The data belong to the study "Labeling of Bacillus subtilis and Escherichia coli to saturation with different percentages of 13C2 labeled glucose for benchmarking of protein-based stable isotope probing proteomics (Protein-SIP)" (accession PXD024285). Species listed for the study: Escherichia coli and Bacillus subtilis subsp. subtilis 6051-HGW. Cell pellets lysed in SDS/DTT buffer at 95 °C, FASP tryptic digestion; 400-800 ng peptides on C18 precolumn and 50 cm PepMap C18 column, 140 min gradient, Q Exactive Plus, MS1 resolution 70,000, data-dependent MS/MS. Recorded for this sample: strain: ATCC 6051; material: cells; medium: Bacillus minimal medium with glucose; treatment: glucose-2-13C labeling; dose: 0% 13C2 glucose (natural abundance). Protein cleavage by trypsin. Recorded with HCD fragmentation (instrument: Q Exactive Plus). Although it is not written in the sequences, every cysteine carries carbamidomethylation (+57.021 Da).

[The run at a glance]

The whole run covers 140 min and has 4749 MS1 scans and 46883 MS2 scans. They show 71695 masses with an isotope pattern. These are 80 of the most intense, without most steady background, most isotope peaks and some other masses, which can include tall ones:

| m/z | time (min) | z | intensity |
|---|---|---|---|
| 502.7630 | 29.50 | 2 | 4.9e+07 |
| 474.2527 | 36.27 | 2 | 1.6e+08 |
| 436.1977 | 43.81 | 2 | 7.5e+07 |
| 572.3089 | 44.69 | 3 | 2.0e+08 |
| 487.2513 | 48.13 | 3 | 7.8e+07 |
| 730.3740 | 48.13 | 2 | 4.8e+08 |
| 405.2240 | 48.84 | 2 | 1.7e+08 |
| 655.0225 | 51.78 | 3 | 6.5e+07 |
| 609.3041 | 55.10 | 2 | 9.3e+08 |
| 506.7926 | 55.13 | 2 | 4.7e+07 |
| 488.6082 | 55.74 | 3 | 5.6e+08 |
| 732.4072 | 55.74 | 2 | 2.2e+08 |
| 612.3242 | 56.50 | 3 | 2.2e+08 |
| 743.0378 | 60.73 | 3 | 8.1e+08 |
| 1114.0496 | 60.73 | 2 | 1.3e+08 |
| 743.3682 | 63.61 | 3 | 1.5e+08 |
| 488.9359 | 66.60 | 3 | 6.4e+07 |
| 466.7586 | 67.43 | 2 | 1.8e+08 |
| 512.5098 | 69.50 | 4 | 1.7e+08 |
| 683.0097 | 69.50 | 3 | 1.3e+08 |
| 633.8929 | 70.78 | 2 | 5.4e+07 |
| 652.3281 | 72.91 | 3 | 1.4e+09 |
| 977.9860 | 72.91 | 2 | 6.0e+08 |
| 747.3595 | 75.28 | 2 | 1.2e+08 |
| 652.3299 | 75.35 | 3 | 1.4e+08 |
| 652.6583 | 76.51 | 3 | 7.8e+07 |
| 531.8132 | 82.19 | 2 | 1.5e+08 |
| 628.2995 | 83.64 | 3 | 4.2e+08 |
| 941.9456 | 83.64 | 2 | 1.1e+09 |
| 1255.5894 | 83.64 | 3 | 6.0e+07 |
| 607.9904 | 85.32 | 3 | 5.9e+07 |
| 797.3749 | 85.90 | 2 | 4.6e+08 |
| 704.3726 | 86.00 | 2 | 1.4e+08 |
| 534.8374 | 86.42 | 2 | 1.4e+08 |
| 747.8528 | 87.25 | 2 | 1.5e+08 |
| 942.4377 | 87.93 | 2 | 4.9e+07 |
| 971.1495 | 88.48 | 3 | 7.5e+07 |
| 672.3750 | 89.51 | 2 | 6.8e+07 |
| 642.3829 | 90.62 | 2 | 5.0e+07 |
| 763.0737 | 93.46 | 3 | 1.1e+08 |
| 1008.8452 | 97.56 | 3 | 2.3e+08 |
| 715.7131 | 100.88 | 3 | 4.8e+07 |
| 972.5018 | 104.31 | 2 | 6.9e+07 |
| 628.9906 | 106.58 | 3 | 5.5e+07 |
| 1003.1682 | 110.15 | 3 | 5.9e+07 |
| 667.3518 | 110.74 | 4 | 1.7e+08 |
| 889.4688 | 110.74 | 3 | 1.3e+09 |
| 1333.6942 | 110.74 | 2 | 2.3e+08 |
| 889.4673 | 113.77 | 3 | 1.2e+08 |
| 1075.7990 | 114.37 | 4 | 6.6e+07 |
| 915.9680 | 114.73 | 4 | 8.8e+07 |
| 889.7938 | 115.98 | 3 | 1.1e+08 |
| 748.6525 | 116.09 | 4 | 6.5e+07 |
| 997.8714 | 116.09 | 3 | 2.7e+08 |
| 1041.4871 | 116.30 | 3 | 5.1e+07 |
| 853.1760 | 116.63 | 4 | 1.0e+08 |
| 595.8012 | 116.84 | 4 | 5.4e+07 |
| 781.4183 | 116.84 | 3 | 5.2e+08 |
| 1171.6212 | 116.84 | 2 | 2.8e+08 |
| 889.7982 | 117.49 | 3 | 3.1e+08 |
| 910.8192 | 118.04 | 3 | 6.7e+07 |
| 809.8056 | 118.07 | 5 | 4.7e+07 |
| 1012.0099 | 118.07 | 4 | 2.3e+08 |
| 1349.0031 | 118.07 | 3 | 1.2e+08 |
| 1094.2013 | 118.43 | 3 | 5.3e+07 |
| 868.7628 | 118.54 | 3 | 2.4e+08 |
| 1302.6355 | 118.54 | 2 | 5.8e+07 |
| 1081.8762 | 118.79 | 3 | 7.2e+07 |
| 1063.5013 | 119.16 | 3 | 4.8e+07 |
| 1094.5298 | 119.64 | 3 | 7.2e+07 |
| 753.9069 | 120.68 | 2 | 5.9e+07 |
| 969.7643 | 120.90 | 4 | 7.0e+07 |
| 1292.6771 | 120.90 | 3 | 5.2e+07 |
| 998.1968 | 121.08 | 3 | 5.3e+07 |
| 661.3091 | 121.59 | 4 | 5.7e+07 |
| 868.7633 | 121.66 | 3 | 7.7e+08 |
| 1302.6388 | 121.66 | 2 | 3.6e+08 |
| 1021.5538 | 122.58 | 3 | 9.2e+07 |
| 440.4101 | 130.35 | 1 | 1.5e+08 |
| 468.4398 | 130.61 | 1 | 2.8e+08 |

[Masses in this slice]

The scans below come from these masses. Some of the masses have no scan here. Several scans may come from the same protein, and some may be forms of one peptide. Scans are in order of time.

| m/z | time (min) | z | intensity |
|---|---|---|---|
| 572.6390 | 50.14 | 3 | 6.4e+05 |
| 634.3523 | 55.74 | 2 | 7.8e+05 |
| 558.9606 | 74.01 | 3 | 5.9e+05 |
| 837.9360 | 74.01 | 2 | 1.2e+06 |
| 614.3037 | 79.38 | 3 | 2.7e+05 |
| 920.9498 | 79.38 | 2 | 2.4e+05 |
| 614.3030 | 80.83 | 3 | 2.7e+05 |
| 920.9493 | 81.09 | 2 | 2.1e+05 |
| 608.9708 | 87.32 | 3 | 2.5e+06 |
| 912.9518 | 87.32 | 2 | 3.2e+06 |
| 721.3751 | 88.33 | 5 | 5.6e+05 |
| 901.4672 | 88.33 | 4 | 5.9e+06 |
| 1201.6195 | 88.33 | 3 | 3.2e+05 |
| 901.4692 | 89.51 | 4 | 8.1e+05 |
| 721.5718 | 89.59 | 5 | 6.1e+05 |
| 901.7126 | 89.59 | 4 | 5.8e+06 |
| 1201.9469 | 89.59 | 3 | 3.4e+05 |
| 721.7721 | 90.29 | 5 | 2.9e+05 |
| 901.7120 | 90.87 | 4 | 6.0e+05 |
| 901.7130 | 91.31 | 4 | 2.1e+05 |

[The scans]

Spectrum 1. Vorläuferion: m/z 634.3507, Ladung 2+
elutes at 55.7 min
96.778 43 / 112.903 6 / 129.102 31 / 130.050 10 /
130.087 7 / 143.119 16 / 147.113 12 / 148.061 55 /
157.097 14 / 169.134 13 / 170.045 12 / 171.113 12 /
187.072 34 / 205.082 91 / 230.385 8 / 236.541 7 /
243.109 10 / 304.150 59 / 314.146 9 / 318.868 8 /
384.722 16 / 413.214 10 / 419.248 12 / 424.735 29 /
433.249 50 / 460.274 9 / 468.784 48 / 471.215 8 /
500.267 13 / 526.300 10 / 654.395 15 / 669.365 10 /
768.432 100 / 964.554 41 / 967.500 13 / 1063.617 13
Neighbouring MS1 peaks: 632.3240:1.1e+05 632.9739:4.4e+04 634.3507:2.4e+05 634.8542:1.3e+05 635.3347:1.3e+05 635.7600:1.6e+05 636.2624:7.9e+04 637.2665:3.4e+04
Explained peaks: 148.061 (y1 +E), 205.082 (y2 +G), 304.150 (y3 +V), 500.267 (y5 +PV), 171.113 (b2 +VA), 413.214 (b4 +NQ), 526.300 (b5 +L), 654.395 (b6 +K), 768.432 (b7 +N), 384.722 (b7²⁺), 433.249 (b8²⁺ +P), 964.554 (b9 +V), 1063.617 (b10 +V), 130.050 (y1-H2O), 187.072 (y2-H2O), 419.248 (y8-H2O²⁺), 424.735 (b8-NH3²⁺), 143.119 (a2), 129.102 (VG-CO internal), 157.097 (VG internal), 243.109 (NQ internal), 314.146 (ANQ internal)
Rank 1: VANQLKNPVVGE
How sure: high
From: N-acetylmuramoyl-L-alanine amidase LytC (lytC, Q02114)

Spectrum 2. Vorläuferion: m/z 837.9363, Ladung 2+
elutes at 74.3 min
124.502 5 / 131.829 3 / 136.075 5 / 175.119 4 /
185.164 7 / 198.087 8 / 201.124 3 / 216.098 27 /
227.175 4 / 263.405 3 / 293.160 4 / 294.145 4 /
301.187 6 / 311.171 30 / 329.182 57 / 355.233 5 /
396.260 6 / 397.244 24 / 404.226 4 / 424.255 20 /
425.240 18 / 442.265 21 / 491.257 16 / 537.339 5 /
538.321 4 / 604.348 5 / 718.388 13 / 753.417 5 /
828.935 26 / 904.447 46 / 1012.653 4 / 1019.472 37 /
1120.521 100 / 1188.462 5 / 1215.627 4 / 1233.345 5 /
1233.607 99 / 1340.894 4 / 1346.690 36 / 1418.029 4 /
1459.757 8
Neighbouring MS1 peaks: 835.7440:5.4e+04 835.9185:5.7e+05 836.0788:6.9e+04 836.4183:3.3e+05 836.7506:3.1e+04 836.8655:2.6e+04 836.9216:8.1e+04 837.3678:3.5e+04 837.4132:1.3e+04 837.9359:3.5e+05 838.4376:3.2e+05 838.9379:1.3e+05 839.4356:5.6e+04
Explained peaks: 175.119 (y1 +R), 404.226 (y4 +TGA), 491.257 (y5 +S), 718.388 (y7 +NL), 904.447 (y9 +GE), 1019.472 (y10 +N(+0.98)), 1120.521 (y11 +T), 1233.607 (y12 +L), 1346.690 (y13 +I), 216.098 (b2 +QS), 329.182 (b3 +L), 442.265 (b4 +I), 198.087 (b2-H2O), 311.171 (b3-H2O), 424.255 (b4-H2O), 425.240 (b4-NH3), 537.339 (b5-H2O), 538.321 (b5-NH3), 753.417 (b7-H2O), 301.187 (a3), 828.935 (p-H2O²⁺), 201.124 (SL internal), 227.175 (LI internal)
Rank 1: QSLILTN(+0.98)GENLSTGAR
How sure: high
From: N-acetylmuramoyl-L-alanine amidase LytC (lytC, Q02114)

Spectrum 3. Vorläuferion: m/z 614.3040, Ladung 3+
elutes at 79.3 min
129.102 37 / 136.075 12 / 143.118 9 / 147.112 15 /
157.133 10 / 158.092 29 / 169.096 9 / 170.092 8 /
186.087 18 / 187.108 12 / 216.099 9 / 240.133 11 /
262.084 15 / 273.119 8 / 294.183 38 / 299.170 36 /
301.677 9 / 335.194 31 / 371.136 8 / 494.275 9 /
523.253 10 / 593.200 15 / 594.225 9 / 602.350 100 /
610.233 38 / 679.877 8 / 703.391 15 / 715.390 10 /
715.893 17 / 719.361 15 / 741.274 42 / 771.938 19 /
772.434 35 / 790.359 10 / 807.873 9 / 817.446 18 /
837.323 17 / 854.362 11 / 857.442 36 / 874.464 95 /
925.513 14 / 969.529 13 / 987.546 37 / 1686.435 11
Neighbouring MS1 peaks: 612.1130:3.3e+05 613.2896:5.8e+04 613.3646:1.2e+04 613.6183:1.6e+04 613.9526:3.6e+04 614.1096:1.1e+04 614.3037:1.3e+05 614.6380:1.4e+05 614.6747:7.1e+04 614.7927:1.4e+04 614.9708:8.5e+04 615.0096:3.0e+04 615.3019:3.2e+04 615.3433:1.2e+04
Explained peaks: 147.112 (y1 +K), 335.194 (y3 +ST), 602.350 (y6 +PAV), 301.677 (y6²⁺), 703.391 (y7 +T), 817.446 (y8 +N), 874.464 (y9 +G), 987.546 (y10 +I), 494.275 (y10²⁺), 262.084 (b2 +NM(+15.99)), 610.233 (b5 +SNF), 741.274 (b6 +M), 854.362 (b7 +I), 129.102 (y1-H2O), 857.442 (y9-NH3), 969.529 (y10-H2O), 593.200 (b5-NH3), 790.359 (b7-CH4SO), 837.323 (b7-NH3), 169.096 (PA internal), 187.108 (VS internal), 216.099 (NT internal), 273.119 (GNT internal)
Rank 1: NM(+15.99)SNFMIIGNTPAVSTK
How sure: high
From: N-acetylmuramoyl-L-alanine amidase LytC (lytC, Q02114)

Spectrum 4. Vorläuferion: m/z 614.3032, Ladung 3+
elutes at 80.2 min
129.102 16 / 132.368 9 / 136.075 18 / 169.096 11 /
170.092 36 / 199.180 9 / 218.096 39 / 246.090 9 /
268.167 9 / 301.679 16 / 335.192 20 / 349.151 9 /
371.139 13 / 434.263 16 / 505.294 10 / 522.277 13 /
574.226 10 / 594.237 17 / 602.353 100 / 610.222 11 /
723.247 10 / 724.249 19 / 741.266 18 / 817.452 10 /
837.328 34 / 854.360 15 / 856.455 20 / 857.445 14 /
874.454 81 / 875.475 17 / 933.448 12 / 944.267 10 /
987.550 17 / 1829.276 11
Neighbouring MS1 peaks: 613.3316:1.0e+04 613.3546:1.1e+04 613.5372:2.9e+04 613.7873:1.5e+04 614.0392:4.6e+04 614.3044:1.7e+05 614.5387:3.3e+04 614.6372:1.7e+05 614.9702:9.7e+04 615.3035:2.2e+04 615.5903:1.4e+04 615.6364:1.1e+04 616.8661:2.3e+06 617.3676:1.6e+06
Same precursor as scan 3. A modification may sit on another residue here, which would move the fragments between the two sites. Recurring here: scan 3's b6, b7, y3, y6, y6²⁺, y8, y9 and y10.
Explained peaks: 335.192 (y3 +STK), 434.263 (y4 +V), 505.294 (y5 +A), 602.353 (y6 +P), 301.679 (y6²⁺), 817.452 (y8 +NT), 874.454 (y9 +G), 987.550 (y10 +I), 246.090 (b2 +NM), 594.237 (b5 +SNF), 741.266 (b6 +M(+15.99)), 854.360 (b7 +I), 129.102 (y1-H2O), 856.455 (y9-H2O), 857.445 (y9-NH3), 723.247 (b6-H2O), 724.249 (b6-NH3), 837.328 (b7-NH3), 218.096 (a2), 169.096 (PA internal), 268.167 (PAV internal), 349.151 (SNF internal)
Rank 1: NMSNFM(+15.99)IIGNTPAVSTK
How sure: high
From: N-acetylmuramoyl-L-alanine amidase LytC (lytC, Q02114)

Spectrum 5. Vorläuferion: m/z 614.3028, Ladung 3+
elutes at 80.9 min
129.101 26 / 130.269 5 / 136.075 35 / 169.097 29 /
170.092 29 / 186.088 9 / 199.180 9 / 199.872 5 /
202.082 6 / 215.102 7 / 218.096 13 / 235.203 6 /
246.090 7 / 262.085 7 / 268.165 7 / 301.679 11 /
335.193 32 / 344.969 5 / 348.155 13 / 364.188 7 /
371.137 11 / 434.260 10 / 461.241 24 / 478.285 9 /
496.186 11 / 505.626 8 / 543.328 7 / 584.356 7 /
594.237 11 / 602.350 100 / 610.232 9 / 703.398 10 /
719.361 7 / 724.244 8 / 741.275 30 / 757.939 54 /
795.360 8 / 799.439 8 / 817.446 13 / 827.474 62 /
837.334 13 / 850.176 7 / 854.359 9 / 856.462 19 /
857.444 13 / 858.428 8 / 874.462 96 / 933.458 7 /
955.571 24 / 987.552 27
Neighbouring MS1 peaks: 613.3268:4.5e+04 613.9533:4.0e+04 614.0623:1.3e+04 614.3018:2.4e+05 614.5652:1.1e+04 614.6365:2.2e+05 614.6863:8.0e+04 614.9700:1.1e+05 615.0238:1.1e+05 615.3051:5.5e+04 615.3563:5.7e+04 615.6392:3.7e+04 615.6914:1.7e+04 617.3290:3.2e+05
The same precursor as scan 4. Shared peaks include scan 4's b7, y3, y4, y6, y6²⁺, y8, y9 and y10.
Explained peaks: 335.193 (y3 +STK), 434.260 (y4 +V), 602.350 (y6 +PA), 301.679 (y6²⁺), 703.398 (y7 +T), 817.446 (y8 +N), 874.462 (y9 +G), 987.552 (y10 +I), 246.090 (b2 +NM), 594.237 (b5 +SNF), 741.275 (b6 +M(+15.99)), 854.359 (b7 +I), 129.101 (y1-H2O), 799.439 (y8-H2O), 856.462 (y9-H2O), 857.444 (y9-NH3), 724.244 (b6-NH3), 837.334 (b7-NH3), 218.096 (a2), 169.097 (PA internal), 202.082 (SN internal), 268.165 (PAV internal), 496.186 (SNFM(+15.99) internal)
Rank 1: NMSNFM(+15.99)IIGNTPAVSTK
How sure: low
Close rivals: NM(+15.99)SNFMIIGNTPAVSTK (low)
From: N-acetylmuramoyl-L-alanine amidase LytC (lytC, Q02114)

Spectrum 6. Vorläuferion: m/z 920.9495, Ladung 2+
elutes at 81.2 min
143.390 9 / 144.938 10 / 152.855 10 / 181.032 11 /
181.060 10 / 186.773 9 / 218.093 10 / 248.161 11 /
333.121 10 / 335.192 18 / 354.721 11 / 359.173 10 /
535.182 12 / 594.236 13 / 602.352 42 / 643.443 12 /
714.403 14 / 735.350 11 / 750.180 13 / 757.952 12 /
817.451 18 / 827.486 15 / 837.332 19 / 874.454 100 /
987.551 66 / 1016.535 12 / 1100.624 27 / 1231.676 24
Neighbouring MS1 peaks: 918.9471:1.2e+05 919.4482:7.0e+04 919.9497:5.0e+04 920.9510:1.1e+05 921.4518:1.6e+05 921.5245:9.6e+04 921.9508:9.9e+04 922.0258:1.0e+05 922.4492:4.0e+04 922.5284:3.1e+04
The same neutral mass as scan 4, at another charge. Recurring here: scan 4's b5, y3, y6, y8, y9 and y10.
Explained peaks: 248.161 (y2 +TK), 335.192 (y3 +S), 602.352 (y6 +PAV), 817.451 (y8 +NT), 874.454 (y9 +G), 987.551 (y10 +I), 1100.624 (y11 +I), 333.121 (b3 +NMS), 594.236 (b5 +NF), 837.332 (b7-NH3), 218.093 (a2)
Rank 1: NMSNFM(+15.99)IIGNTPAVSTK
How sure: fairly high
Close rivals: NM(+15.99)SNFMIIGNTPAVSTK (very low)
From: N-acetylmuramoyl-L-alanine amidase LytC (lytC, Q02114)

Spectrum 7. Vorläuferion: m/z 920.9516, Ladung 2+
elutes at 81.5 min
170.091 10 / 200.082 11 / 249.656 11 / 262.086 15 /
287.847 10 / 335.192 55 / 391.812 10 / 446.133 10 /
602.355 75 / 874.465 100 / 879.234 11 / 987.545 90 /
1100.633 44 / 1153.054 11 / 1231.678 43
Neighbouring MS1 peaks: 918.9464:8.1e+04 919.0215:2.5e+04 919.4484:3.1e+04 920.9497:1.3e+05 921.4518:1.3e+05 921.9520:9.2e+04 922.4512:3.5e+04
The same neutral mass as scan 4, at another charge. A modification may sit on another residue here, which would move the fragments between the two sites. The peaks in common include that scan's y3, y6, y9 and y10.
Explained peaks: 335.192 (y3 +STK), 602.355 (y6 +PAV), 874.465 (y9 +GNT), 987.545 (y10 +I), 1100.633 (y11 +I), 1231.678 (y12 +M), 262.086 (b2 +NM(+15.99)), 446.133 (b4-NH3)
Rank 1: NM(+15.99)SNFMIIGNTPAVSTK
How sure: fairly high
From: N-acetylmuramoyl-L-alanine amidase LytC (lytC, Q02114)

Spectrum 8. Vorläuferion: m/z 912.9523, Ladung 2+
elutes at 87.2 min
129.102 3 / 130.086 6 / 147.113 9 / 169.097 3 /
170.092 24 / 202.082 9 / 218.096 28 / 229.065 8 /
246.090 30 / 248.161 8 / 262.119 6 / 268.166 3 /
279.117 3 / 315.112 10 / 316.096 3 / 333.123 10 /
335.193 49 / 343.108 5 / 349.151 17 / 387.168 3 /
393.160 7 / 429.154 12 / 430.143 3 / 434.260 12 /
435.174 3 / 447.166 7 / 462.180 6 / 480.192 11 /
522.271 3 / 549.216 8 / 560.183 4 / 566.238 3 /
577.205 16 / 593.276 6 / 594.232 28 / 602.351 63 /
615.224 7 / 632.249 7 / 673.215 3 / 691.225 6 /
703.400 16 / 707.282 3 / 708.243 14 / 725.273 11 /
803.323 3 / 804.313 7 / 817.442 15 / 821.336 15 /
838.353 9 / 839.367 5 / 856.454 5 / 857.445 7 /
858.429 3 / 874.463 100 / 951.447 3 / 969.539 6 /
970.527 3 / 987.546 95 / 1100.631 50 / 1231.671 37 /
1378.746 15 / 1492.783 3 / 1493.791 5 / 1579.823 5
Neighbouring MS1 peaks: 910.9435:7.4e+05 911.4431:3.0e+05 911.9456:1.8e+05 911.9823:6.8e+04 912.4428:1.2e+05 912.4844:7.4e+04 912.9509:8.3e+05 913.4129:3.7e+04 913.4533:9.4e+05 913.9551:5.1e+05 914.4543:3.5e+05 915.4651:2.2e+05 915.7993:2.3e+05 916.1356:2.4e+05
Relative to scan 6, this peptide measures about 15.99 Da lighter. Recurring here: that scan's b5, y2, y3, y6, y8, y9, y10 and y11.
Explained peaks: 147.113 (y1 +K), 248.161 (y2 +T), 335.193 (y3 +S), 434.260 (y4 +V), 602.351 (y6 +PA), 703.400 (y7 +T), 817.442 (y8 +N), 874.463 (y9 +G), 987.546 (y10 +I), 1100.631 (y11 +I), 1231.671 (y12 +M), 1378.746 (y13 +F), 1492.783 (y14 +N), 1579.823 (y15 +S), 246.090 (b2 +NM), 333.123 (b3 +S), 447.166 (b4 +N), 594.232 (b5 +F), 725.273 (b6 +M), 838.353 (b7 +I), 951.447 (b8 +I), 129.102 (y1-H2O), 130.086 (y1-NH3), 856.454 (y9-H2O), 969.539 (y10-H2O), 970.527 (y10-NH3), 229.065 (b2-NH3), 315.112 (b3-H2O), 316.096 (b3-NH3), 429.154 (b4-H2O), 430.143 (b4-NH3), 577.205 (b5-NH3), 708.243 (b6-NH3), 821.336 (b7-NH3), 218.096 (a2), 566.238 (a5), 169.097 (PA internal), 202.082 (SN internal), 262.119 (NF internal), 268.166 (PAV internal), 279.117 (FM internal), 349.151 (SNF internal), 393.160 (NFM internal), 480.192 (MSNF internal)
Rank 1: NMSNFMIIGNTPAVSTK
How sure: high
From: N-acetylmuramoyl-L-alanine amidase LytC (lytC, Q02114)

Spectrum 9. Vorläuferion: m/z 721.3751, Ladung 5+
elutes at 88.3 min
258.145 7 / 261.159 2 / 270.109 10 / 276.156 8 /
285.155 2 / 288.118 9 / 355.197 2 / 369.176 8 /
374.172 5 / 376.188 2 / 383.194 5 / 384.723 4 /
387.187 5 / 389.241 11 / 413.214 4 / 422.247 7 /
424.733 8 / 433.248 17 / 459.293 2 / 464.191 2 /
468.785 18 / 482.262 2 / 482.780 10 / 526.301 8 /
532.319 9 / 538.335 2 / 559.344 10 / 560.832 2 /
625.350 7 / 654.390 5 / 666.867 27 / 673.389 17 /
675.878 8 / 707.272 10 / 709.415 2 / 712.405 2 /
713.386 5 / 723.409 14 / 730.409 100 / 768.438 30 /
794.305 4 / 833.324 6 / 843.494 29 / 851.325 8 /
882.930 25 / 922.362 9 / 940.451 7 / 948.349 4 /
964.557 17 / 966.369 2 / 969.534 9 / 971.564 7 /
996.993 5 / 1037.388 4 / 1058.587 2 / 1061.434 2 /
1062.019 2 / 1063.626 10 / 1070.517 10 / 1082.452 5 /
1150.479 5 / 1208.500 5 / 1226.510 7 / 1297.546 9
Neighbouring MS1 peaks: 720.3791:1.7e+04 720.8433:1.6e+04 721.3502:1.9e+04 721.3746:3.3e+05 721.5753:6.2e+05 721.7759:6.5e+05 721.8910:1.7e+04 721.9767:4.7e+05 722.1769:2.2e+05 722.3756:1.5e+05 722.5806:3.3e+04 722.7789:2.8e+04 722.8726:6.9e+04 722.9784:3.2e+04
Relative to scan 1, the neutral mass is about 2335.15 Da heavier. Shared peaks include that scan's b4, b5, b6, b7, b7²⁺, b8²⁺, b9 and b10.
Explained peaks: 276.156 (y2 +EK), 389.241 (y3 +L), 559.344 (y5 +GL), 673.389 (y6 +N), 730.409 (y7 +G), 843.494 (y8 +I), 422.247 (y8²⁺), 971.564 (y10 +GA), 1058.587 (y11 +S), 882.930 (y18²⁺), 940.451 (y19²⁺ +D), 996.993 (y20²⁺ +I), 1070.517 (y21²⁺ +F), 285.155 (b3 +VAN), 413.214 (b4 +Q), 526.301 (b5 +L), 654.390 (b6 +K), 768.438 (b7 +N), 384.723 (b7²⁺), 433.248 (b8²⁺ +P), 964.557 (b9 +V), 482.780 (b9²⁺), 1063.626 (b10 +V), 532.319 (b10²⁺), 560.832 (b11²⁺ +G), 625.350 (b12²⁺ +E), 675.878 (b13²⁺ +T), 258.145 (y2-H2O), 712.405 (y7-H2O), 713.386 (y7-NH3), 1062.019 (y21-NH3²⁺), 424.733 (b8-NH3²⁺), 666.867 (b13-H2O²⁺), 723.409 (b14-H2O²⁺), 261.159 (IF internal), 270.109 (DPG internal), 288.118 (GET internal), 376.188 (FID internal), 383.194 (IDPG internal), 387.187 (VGET internal), 464.191 (PGHGD internal), 482.262 (PVVGE internal)
Rank 1: VANQLKNPVVGETIFIDPGHGDQDSGAIGNGLLEK
How sure: high
From: N-acetylmuramoyl-L-alanine amidase LytC (lytC, Q02114)

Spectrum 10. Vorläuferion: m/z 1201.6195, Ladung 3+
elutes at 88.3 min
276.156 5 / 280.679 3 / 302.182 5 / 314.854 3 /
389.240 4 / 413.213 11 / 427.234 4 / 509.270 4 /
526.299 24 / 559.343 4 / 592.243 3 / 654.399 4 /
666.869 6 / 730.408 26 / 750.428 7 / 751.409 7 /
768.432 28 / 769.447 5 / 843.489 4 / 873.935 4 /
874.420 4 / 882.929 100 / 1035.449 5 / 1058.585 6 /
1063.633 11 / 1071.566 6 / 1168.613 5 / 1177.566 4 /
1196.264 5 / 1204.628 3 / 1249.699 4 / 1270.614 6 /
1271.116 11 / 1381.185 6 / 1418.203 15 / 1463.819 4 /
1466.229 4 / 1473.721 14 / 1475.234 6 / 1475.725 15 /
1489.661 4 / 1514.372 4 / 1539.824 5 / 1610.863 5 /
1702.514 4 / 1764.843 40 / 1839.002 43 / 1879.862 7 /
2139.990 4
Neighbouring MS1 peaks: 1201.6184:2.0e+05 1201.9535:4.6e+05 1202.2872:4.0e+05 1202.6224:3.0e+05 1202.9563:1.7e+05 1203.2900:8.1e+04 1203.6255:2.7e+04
Same neutral mass as scan 9, in a different charge state and at about the same time. The peaks in common include scan 9's b10, y2, y3, y5, y7, y8, y11 and y18²⁺.
Explained peaks: 276.156 (y2 +EK), 389.240 (y3 +L), 559.343 (y5 +GL), 730.408 (y7 +GN), 843.489 (y8 +I), 1058.585 (y11 +SGA), 1473.721 (y15), 1764.843 (y18 +PGH), 882.929 (y18²⁺), 1879.862 (y19 +D), 2139.990 (y21 +FI), 1177.566 (y23²⁺ +TI), 1270.614 (y25²⁺ +GE), 1418.203 (y28²⁺ +PVV), 1475.234 (y29²⁺ +N), 413.213 (b4), 526.299 (b5 +L), 654.399 (b6 +K), 768.432 (b7 +N), 1063.633 (b10 +PVV), 1249.699 (b12 +GE), 1463.819 (b14 +TI), 1610.863 (b15 +F), 1839.002 (b17 +ID), 873.935 (y18-H2O²⁺), 874.420 (y18-NH3²⁺), 1466.229 (y29-H2O²⁺), 509.270 (b5-NH3), 750.428 (b7-H2O), 751.409 (b7-NH3), 666.869 (b13-H2O²⁺), 592.243 (PGHGDQ internal), 1271.116 (y25²⁺ isotope), 1475.725 (y29²⁺ isotope)
Rank 1: VANQLKNPVVGETIFIDPGHGDQDSGAIGNGLLEK
How sure: high
From: N-acetylmuramoyl-L-alanine amidase LytC (lytC, Q02114)

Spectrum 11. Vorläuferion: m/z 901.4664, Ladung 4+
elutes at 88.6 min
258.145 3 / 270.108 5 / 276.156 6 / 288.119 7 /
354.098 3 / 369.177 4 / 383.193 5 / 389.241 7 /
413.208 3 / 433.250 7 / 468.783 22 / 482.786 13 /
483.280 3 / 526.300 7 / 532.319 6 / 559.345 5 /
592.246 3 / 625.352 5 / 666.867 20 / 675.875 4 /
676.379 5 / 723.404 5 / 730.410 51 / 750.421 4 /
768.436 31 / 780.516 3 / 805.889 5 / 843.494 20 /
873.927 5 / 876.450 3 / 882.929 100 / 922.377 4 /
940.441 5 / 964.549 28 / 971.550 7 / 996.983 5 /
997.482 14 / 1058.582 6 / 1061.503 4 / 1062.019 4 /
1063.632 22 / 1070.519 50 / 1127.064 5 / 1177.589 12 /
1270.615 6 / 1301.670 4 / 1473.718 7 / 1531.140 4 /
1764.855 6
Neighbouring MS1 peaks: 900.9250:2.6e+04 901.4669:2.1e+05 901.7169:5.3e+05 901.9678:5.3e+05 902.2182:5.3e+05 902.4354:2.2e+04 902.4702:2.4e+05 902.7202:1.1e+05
Same neutral mass as scan 10, in a different charge state and at about the same time. The peaks in common include scan 10's y7, y8, y11, y15, y18, y18²⁺, y23²⁺ and y25²⁺.
Explained peaks: 276.156 (y2 +EK), 389.241 (y3 +L), 559.345 (y5 +GL), 730.410 (y7 +GN), 843.494 (y8 +I), 971.550 (y10 +GA), 1058.582 (y11 +S), 1301.670 (y13 +QD), 1473.718 (y15 +GD), 805.889 (y16²⁺ +H), 1764.855 (y18 +PG), 882.929 (y18²⁺), 940.441 (y19²⁺ +D), 996.983 (y20²⁺ +I), 1070.519 (y21²⁺ +F), 1127.064 (y22²⁺ +I), 1177.589 (y23²⁺ +T), 1270.615 (y25²⁺ +GE), 413.208 (b4), 526.300 (b5 +L), 768.436 (b7 +KN), 433.250 (b8²⁺ +P), 964.549 (b9 +V), 482.786 (b9²⁺), 1063.632 (b10 +V), 532.319 (b10²⁺), 625.352 (b12²⁺ +GE), 675.875 (b13²⁺ +T), 258.145 (y2-H2O), 873.927 (y18-H2O²⁺), 1061.503 (y21-H2O²⁺), 1062.019 (y21-NH3²⁺), 750.421 (b7-H2O), 666.867 (b13-H2O²⁺), 723.404 (b14-H2O²⁺), 270.108 (DPG internal), 288.119 (GET internal), 383.193 (IDPG internal), 592.246 (PGHGDQ internal), 676.379 (b13²⁺ isotope)
Rank 1: VANQLKNPVVGETIFIDPGHGDQDSGAIGNGLLEK
How sure: high
From: N-acetylmuramoyl-L-alanine amidase LytC (lytC, Q02114)

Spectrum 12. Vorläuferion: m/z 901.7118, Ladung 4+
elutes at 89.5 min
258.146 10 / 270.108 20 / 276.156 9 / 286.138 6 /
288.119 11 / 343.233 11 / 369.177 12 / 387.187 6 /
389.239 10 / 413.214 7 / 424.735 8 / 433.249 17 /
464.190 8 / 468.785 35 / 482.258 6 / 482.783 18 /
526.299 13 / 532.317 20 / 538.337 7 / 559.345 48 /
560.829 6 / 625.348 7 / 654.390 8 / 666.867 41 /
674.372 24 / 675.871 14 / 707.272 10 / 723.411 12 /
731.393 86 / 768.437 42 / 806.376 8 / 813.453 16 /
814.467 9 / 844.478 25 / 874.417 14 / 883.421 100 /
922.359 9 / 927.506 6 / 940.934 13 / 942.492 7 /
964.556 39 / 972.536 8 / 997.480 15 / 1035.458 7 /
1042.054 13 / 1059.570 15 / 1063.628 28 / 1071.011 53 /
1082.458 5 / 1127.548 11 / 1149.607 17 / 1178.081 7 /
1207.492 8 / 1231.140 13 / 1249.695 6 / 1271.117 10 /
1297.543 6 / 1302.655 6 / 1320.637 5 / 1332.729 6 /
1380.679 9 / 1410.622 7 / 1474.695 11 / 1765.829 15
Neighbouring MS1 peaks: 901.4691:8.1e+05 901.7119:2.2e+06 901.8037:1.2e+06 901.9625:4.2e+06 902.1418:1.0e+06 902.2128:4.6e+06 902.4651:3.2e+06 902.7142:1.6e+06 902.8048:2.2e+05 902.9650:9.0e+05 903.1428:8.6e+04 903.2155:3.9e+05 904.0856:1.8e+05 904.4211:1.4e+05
Relative to scan 9, this peptide measures about 0.98 Da heavier. Shared peaks include that scan's b10, b10²⁺, b11²⁺, b12²⁺, b13²⁺, y2, y3 and y5. Moved by the same mass: scan 9's y6 to 674.372, y7 to 731.393, y8 to 844.478, y10 to 972.536, y11 to 1059.570.
Explained peaks: 276.156 (y2 +EK), 389.239 (y3 +L), 559.345 (y5 +GL), 674.372 (y6 +N(+0.98)), 731.393 (y7 +G), 844.478 (y8 +I), 972.536 (y10 +GA), 1059.570 (y11 +S), 1302.655 (y13 +QD), 1474.695 (y15 +GD), 806.376 (y16²⁺ +H), 1765.829 (y18 +PG), 883.421 (y18²⁺), 940.934 (y19²⁺ +D), 997.480 (y20²⁺ +I), 1071.011 (y21²⁺ +F), 1127.548 (y22²⁺ +I), 1178.081 (y23²⁺ +T), 1271.117 (y25²⁺ +GE), 1320.637 (y26²⁺ +V), 413.214 (b4), 526.299 (b5 +L), 654.390 (b6 +K), 768.437 (b7 +N), 433.249 (b8²⁺ +P), 964.556 (b9 +V), 482.783 (b9²⁺), 1063.628 (b10 +V), 532.317 (b10²⁺), 560.829 (b11²⁺ +G), 1249.695 (b12 +E), 625.348 (b12²⁺), 675.871 (b13²⁺ +T), 1380.679 (b27²⁺), 258.146 (y2-H2O), 874.417 (y18-H2O²⁺), 424.735 (b8-NH3²⁺), 1332.729 (b13-H2O), 666.867 (b13-H2O²⁺), 723.411 (b14-H2O²⁺), 270.108 (DPG internal), 286.138 (VGE internal), 288.119 (GET internal), 387.187 (VGET internal), 464.190 (PGHGD internal), 482.258 (PVVGE internal)
Rank 1: VANQLKNPVVGETIFIDPGHGDQDSGAIGN(+0.98)GLLEK
How sure: high
From: N-acetylmuramoyl-L-alanine amidase LytC (lytC, Q02114)

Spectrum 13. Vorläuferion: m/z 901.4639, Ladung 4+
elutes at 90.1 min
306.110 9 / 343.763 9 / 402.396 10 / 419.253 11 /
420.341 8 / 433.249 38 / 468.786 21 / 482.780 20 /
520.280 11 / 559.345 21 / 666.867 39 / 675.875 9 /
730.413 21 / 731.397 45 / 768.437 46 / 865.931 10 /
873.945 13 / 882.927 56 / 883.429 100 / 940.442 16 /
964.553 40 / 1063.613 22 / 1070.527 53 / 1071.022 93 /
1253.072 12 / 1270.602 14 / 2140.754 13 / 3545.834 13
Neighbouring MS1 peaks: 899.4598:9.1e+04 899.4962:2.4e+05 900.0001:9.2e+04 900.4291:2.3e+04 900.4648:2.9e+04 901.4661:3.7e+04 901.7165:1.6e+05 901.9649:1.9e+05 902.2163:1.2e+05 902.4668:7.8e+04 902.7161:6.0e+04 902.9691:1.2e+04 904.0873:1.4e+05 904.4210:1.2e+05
The same precursor as scan 11. The peaks in common include that scan's b10, b13²⁺, y5, y7, y18²⁺, y19²⁺, y21²⁺ and y25²⁺.
Explained peaks: 559.345 (y5), 730.413 (y7 +GN), 882.927 (y18²⁺), 940.442 (y19²⁺ +D), 1070.527 (y21²⁺ +FI), 1270.602 (y25²⁺), 768.437 (b7), 433.249 (b8²⁺ +P), 964.553 (b9 +V), 482.780 (b9²⁺), 1063.613 (b10 +V), 675.875 (b13²⁺ +GET), 666.867 (b13-H2O²⁺), 883.429 (y18²⁺ isotope), 1071.022 (y21²⁺ isotope)
Rank 1: VANQLKNPVVGETIFIDPGHGDQDSGAIGNGLLEK
How sure: fairly high
From: N-acetylmuramoyl-L-alanine amidase LytC (lytC, Q02114)

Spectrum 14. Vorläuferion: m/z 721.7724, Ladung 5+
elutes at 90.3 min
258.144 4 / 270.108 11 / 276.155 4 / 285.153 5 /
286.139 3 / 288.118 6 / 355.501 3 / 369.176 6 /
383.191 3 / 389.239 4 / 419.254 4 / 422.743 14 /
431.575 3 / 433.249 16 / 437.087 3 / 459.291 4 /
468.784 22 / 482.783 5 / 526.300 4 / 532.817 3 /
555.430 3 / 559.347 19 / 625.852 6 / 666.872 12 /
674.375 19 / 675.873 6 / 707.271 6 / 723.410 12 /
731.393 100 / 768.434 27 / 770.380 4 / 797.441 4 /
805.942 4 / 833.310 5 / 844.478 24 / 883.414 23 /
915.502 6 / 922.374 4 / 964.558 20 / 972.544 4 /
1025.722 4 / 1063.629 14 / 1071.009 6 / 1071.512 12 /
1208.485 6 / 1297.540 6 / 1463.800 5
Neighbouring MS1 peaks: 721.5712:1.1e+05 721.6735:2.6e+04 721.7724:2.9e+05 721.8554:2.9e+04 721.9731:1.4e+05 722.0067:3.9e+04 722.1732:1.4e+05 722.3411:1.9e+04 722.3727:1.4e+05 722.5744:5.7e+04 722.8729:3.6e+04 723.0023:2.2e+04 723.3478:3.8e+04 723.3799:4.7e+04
Explained peaks: 276.155 (y2 +EK), 389.239 (y3 +L), 559.347 (y5 +GL), 674.375 (y6 +N(+0.98)), 731.393 (y7 +G), 844.478 (y8 +I), 422.743 (y8²⁺), 915.502 (y9 +A), 972.544 (y10 +G), 883.414 (y18²⁺), 1071.009 (y21²⁺ +FID), 285.153 (b3 +VAN), 526.300 (b5 +QL), 768.434 (b7 +KN), 433.249 (b8²⁺ +P), 964.558 (b9 +V), 482.783 (b9²⁺), 1063.629 (b10 +V), 675.873 (b13²⁺ +GET), 1463.800 (b14 +I), 805.942 (b15²⁺ +F), 258.144 (y2-H2O), 666.872 (b13-H2O²⁺), 723.410 (b14-H2O²⁺), 797.441 (b15-NH3²⁺), 270.108 (DPG internal), 286.139 (VGE internal), 288.118 (GET internal), 383.191 (IDPG internal), 1071.512 (y21²⁺ isotope)
Rank 1: VANQLKNPVVGETIFIDPGHGDQDSGAIGN(+0.98)GLLEK picked at isotope +1
How sure: fairly high
From: N-acetylmuramoyl-L-alanine amidase LytC (lytC, Q02114)

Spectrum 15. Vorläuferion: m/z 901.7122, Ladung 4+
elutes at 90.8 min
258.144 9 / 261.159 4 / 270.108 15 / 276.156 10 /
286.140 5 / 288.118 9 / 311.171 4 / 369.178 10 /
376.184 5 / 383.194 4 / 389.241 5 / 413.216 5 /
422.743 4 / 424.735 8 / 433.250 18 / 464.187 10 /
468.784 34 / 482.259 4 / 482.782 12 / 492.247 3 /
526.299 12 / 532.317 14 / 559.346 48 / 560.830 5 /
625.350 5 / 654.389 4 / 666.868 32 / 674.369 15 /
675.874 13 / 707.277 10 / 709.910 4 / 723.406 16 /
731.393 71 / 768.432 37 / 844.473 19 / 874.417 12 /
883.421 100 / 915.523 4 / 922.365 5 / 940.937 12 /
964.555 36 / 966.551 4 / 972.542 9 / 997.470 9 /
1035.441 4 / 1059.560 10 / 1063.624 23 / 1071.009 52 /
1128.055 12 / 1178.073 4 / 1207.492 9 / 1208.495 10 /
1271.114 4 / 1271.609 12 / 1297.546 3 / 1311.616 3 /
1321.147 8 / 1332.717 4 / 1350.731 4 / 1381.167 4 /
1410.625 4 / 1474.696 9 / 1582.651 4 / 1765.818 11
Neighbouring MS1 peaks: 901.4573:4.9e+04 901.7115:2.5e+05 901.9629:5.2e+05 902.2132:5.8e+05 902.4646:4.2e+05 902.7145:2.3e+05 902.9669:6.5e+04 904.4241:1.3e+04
The same precursor as scan 12. Recurring here: scan 12's y15, y18, y18²⁺, y19²⁺, y20²⁺, y21²⁺, y23²⁺ and y25²⁺.
Explained peaks: 276.156 (y2 +EK), 389.241 (y3 +L), 559.346 (y5 +GL), 674.369 (y6 +N(+0.98)), 731.393 (y7 +G), 844.473 (y8 +I), 422.743 (y8²⁺), 915.523 (y9 +A), 972.542 (y10 +G), 1059.560 (y11 +S), 1474.696 (y15), 1765.818 (y18 +PGH), 883.421 (y18²⁺), 940.937 (y19²⁺ +D), 997.470 (y20²⁺ +I), 1071.009 (y21²⁺ +F), 1178.073 (y23²⁺ +TI), 1271.114 (y25²⁺ +GE), 413.216 (b4), 526.299 (b5 +L), 654.389 (b6 +K), 768.432 (b7 +N), 433.250 (b8²⁺ +P), 964.555 (b9 +V), 482.782 (b9²⁺), 1063.624 (b10 +V), 532.317 (b10²⁺), 560.830 (b11²⁺ +G), 625.350 (b12²⁺ +E), 1350.731 (b13 +T), 675.874 (b13²⁺), 258.144 (y2-H2O), 874.417 (y18-H2O²⁺), 1311.616 (y26-H2O²⁺), 424.735 (b8-NH3²⁺), 1332.717 (b13-H2O), 666.868 (b13-H2O²⁺), 723.406 (b14-H2O²⁺), 261.159 (IF internal), 270.108 (DPG internal), 286.140 (VGE internal), 288.118 (GET internal), 311.171 (NPV internal), 376.184 (FID internal), 383.194 (IDPG internal), 464.187 (PGHGD internal), 482.259 (PVVGE internal), 1271.609 (y25²⁺ isotope)
Rank 1: VANQLKNPVVGETIFIDPGHGDQDSGAIGN(+0.98)GLLEK
How sure: high
From: N-acetylmuramoyl-L-alanine amidase LytC (lytC, Q02114)

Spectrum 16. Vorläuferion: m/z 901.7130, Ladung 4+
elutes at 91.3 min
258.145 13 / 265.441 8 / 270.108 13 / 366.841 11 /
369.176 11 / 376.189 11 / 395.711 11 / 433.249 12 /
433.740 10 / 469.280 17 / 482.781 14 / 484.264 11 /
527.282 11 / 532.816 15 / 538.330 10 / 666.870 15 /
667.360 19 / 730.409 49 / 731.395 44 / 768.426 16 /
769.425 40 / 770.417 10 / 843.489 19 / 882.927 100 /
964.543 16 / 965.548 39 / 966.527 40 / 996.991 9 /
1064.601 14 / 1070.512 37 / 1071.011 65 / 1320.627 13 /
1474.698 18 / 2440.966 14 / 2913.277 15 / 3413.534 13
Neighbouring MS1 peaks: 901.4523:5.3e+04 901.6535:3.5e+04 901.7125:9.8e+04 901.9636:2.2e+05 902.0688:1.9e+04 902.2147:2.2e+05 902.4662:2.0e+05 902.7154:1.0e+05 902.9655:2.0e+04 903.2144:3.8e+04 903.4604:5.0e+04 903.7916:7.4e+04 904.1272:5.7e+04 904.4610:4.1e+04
Compared with scan 9, the neutral mass is about 0.98 Da heavier. Recurring here: that scan's y7, y8, y18²⁺, y20²⁺ and y21²⁺. Shifted by that mass, divided by the ion's charge: scan 9's b5 to 527.282, b7 to 769.425, b8²⁺ to 433.740, b9 to 965.548, b10 to 1064.601.
Explained peaks: 730.409 (y7), 843.489 (y8 +I), 882.927 (y18²⁺), 996.991 (y20²⁺ +ID), 1070.512 (y21²⁺ +F), 527.282 (b5), 769.425 (b7 +KN), 433.740 (b8²⁺ +P), 965.548 (b9 +V), 1064.601 (b10 +V), 532.816 (b10²⁺), 667.360 (b13-H2O²⁺), 258.145 (a3), 270.108 (DPG internal), 376.189 (FID internal), 1071.011 (y21²⁺ isotope)
Rank 1: VAN(+0.98)QLKNPVVGETIFIDPGHGDQDSGAIGNGLLEK
How sure: medium
Close rivals: VANQLKN(+0.98)PVVGETIFIDPGHGDQDSGAIGNGLLEK (very low)
From: N-acetylmuramoyl-L-alanine amidase LytC (lytC, Q02114), if the peptide is right

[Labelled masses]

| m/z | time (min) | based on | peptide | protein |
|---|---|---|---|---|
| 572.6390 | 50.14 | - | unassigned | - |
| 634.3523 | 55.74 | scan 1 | VANQLKNPVVGE | lytC |
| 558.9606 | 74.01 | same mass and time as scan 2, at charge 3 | QSLILTN(+0.98)GENLSTGAR | lytC |
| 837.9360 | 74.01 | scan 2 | QSLILTN(+0.98)GENLSTGAR | lytC |
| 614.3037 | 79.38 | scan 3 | NM(+15.99)SNFMIIGNTPAVSTK | lytC |
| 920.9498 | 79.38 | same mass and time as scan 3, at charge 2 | NM(+15.99)SNFMIIGNTPAVSTK | lytC |
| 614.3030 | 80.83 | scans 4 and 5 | NMSNFM(+15.99)IIGNTPAVSTK | lytC |
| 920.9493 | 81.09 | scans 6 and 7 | NM(+15.99)SNFMIIGNTPAVSTK | lytC |
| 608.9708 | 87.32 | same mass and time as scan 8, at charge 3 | NMSNFMIIGNTPAVSTK | lytC |
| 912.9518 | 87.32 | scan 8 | NMSNFMIIGNTPAVSTK | lytC |
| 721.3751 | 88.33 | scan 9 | VANQLKNPVVGETIFIDPGHGDQDSGAIGNGLLEK | lytC |
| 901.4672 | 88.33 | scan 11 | VANQLKNPVVGETIFIDPGHGDQDSGAIGNGLLEK | lytC |
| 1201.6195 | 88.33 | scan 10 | VANQLKNPVVGETIFIDPGHGDQDSGAIGNGLLEK | lytC |
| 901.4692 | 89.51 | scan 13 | VANQLKNPVVGETIFIDPGHGDQDSGAIGNGLLEK | lytC |
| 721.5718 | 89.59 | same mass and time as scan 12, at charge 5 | VANQLKNPVVGETIFIDPGHGDQDSGAIGN(+0.98)GLLEK | lytC |
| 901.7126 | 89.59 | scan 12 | VANQLKNPVVGETIFIDPGHGDQDSGAIGN(+0.98)GLLEK | lytC |
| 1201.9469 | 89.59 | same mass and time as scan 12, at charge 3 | VANQLKNPVVGETIFIDPGHGDQDSGAIGN(+0.98)GLLEK | lytC |
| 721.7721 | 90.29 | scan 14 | VANQLKNPVVGETIFIDPGHGDQDSGAIGN(+0.98)GLLEK picked at isotope +1 | lytC |
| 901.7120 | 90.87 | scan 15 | VANQLKNPVVGETIFIDPGHGDQDSGAIGN(+0.98)GLLEK | lytC |
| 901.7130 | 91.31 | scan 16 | VAN(+0.98)QLKNPVVGETIFIDPGHGDQDSGAIGNGLLEK (uncertain) | lytC, if the peptide is right |

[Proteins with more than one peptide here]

- Scans 1, 2, 3, 4, 5, 6, 7, 8, 9, 10, 11, 12, 13, 14 and 15: 4 peptides of N-acetylmuramoyl-L-alanine amidase LytC (lytC, Q02114). These scans cover residues 270-285 and 292-343 of its 496 residues. Scan 16 may belong here too.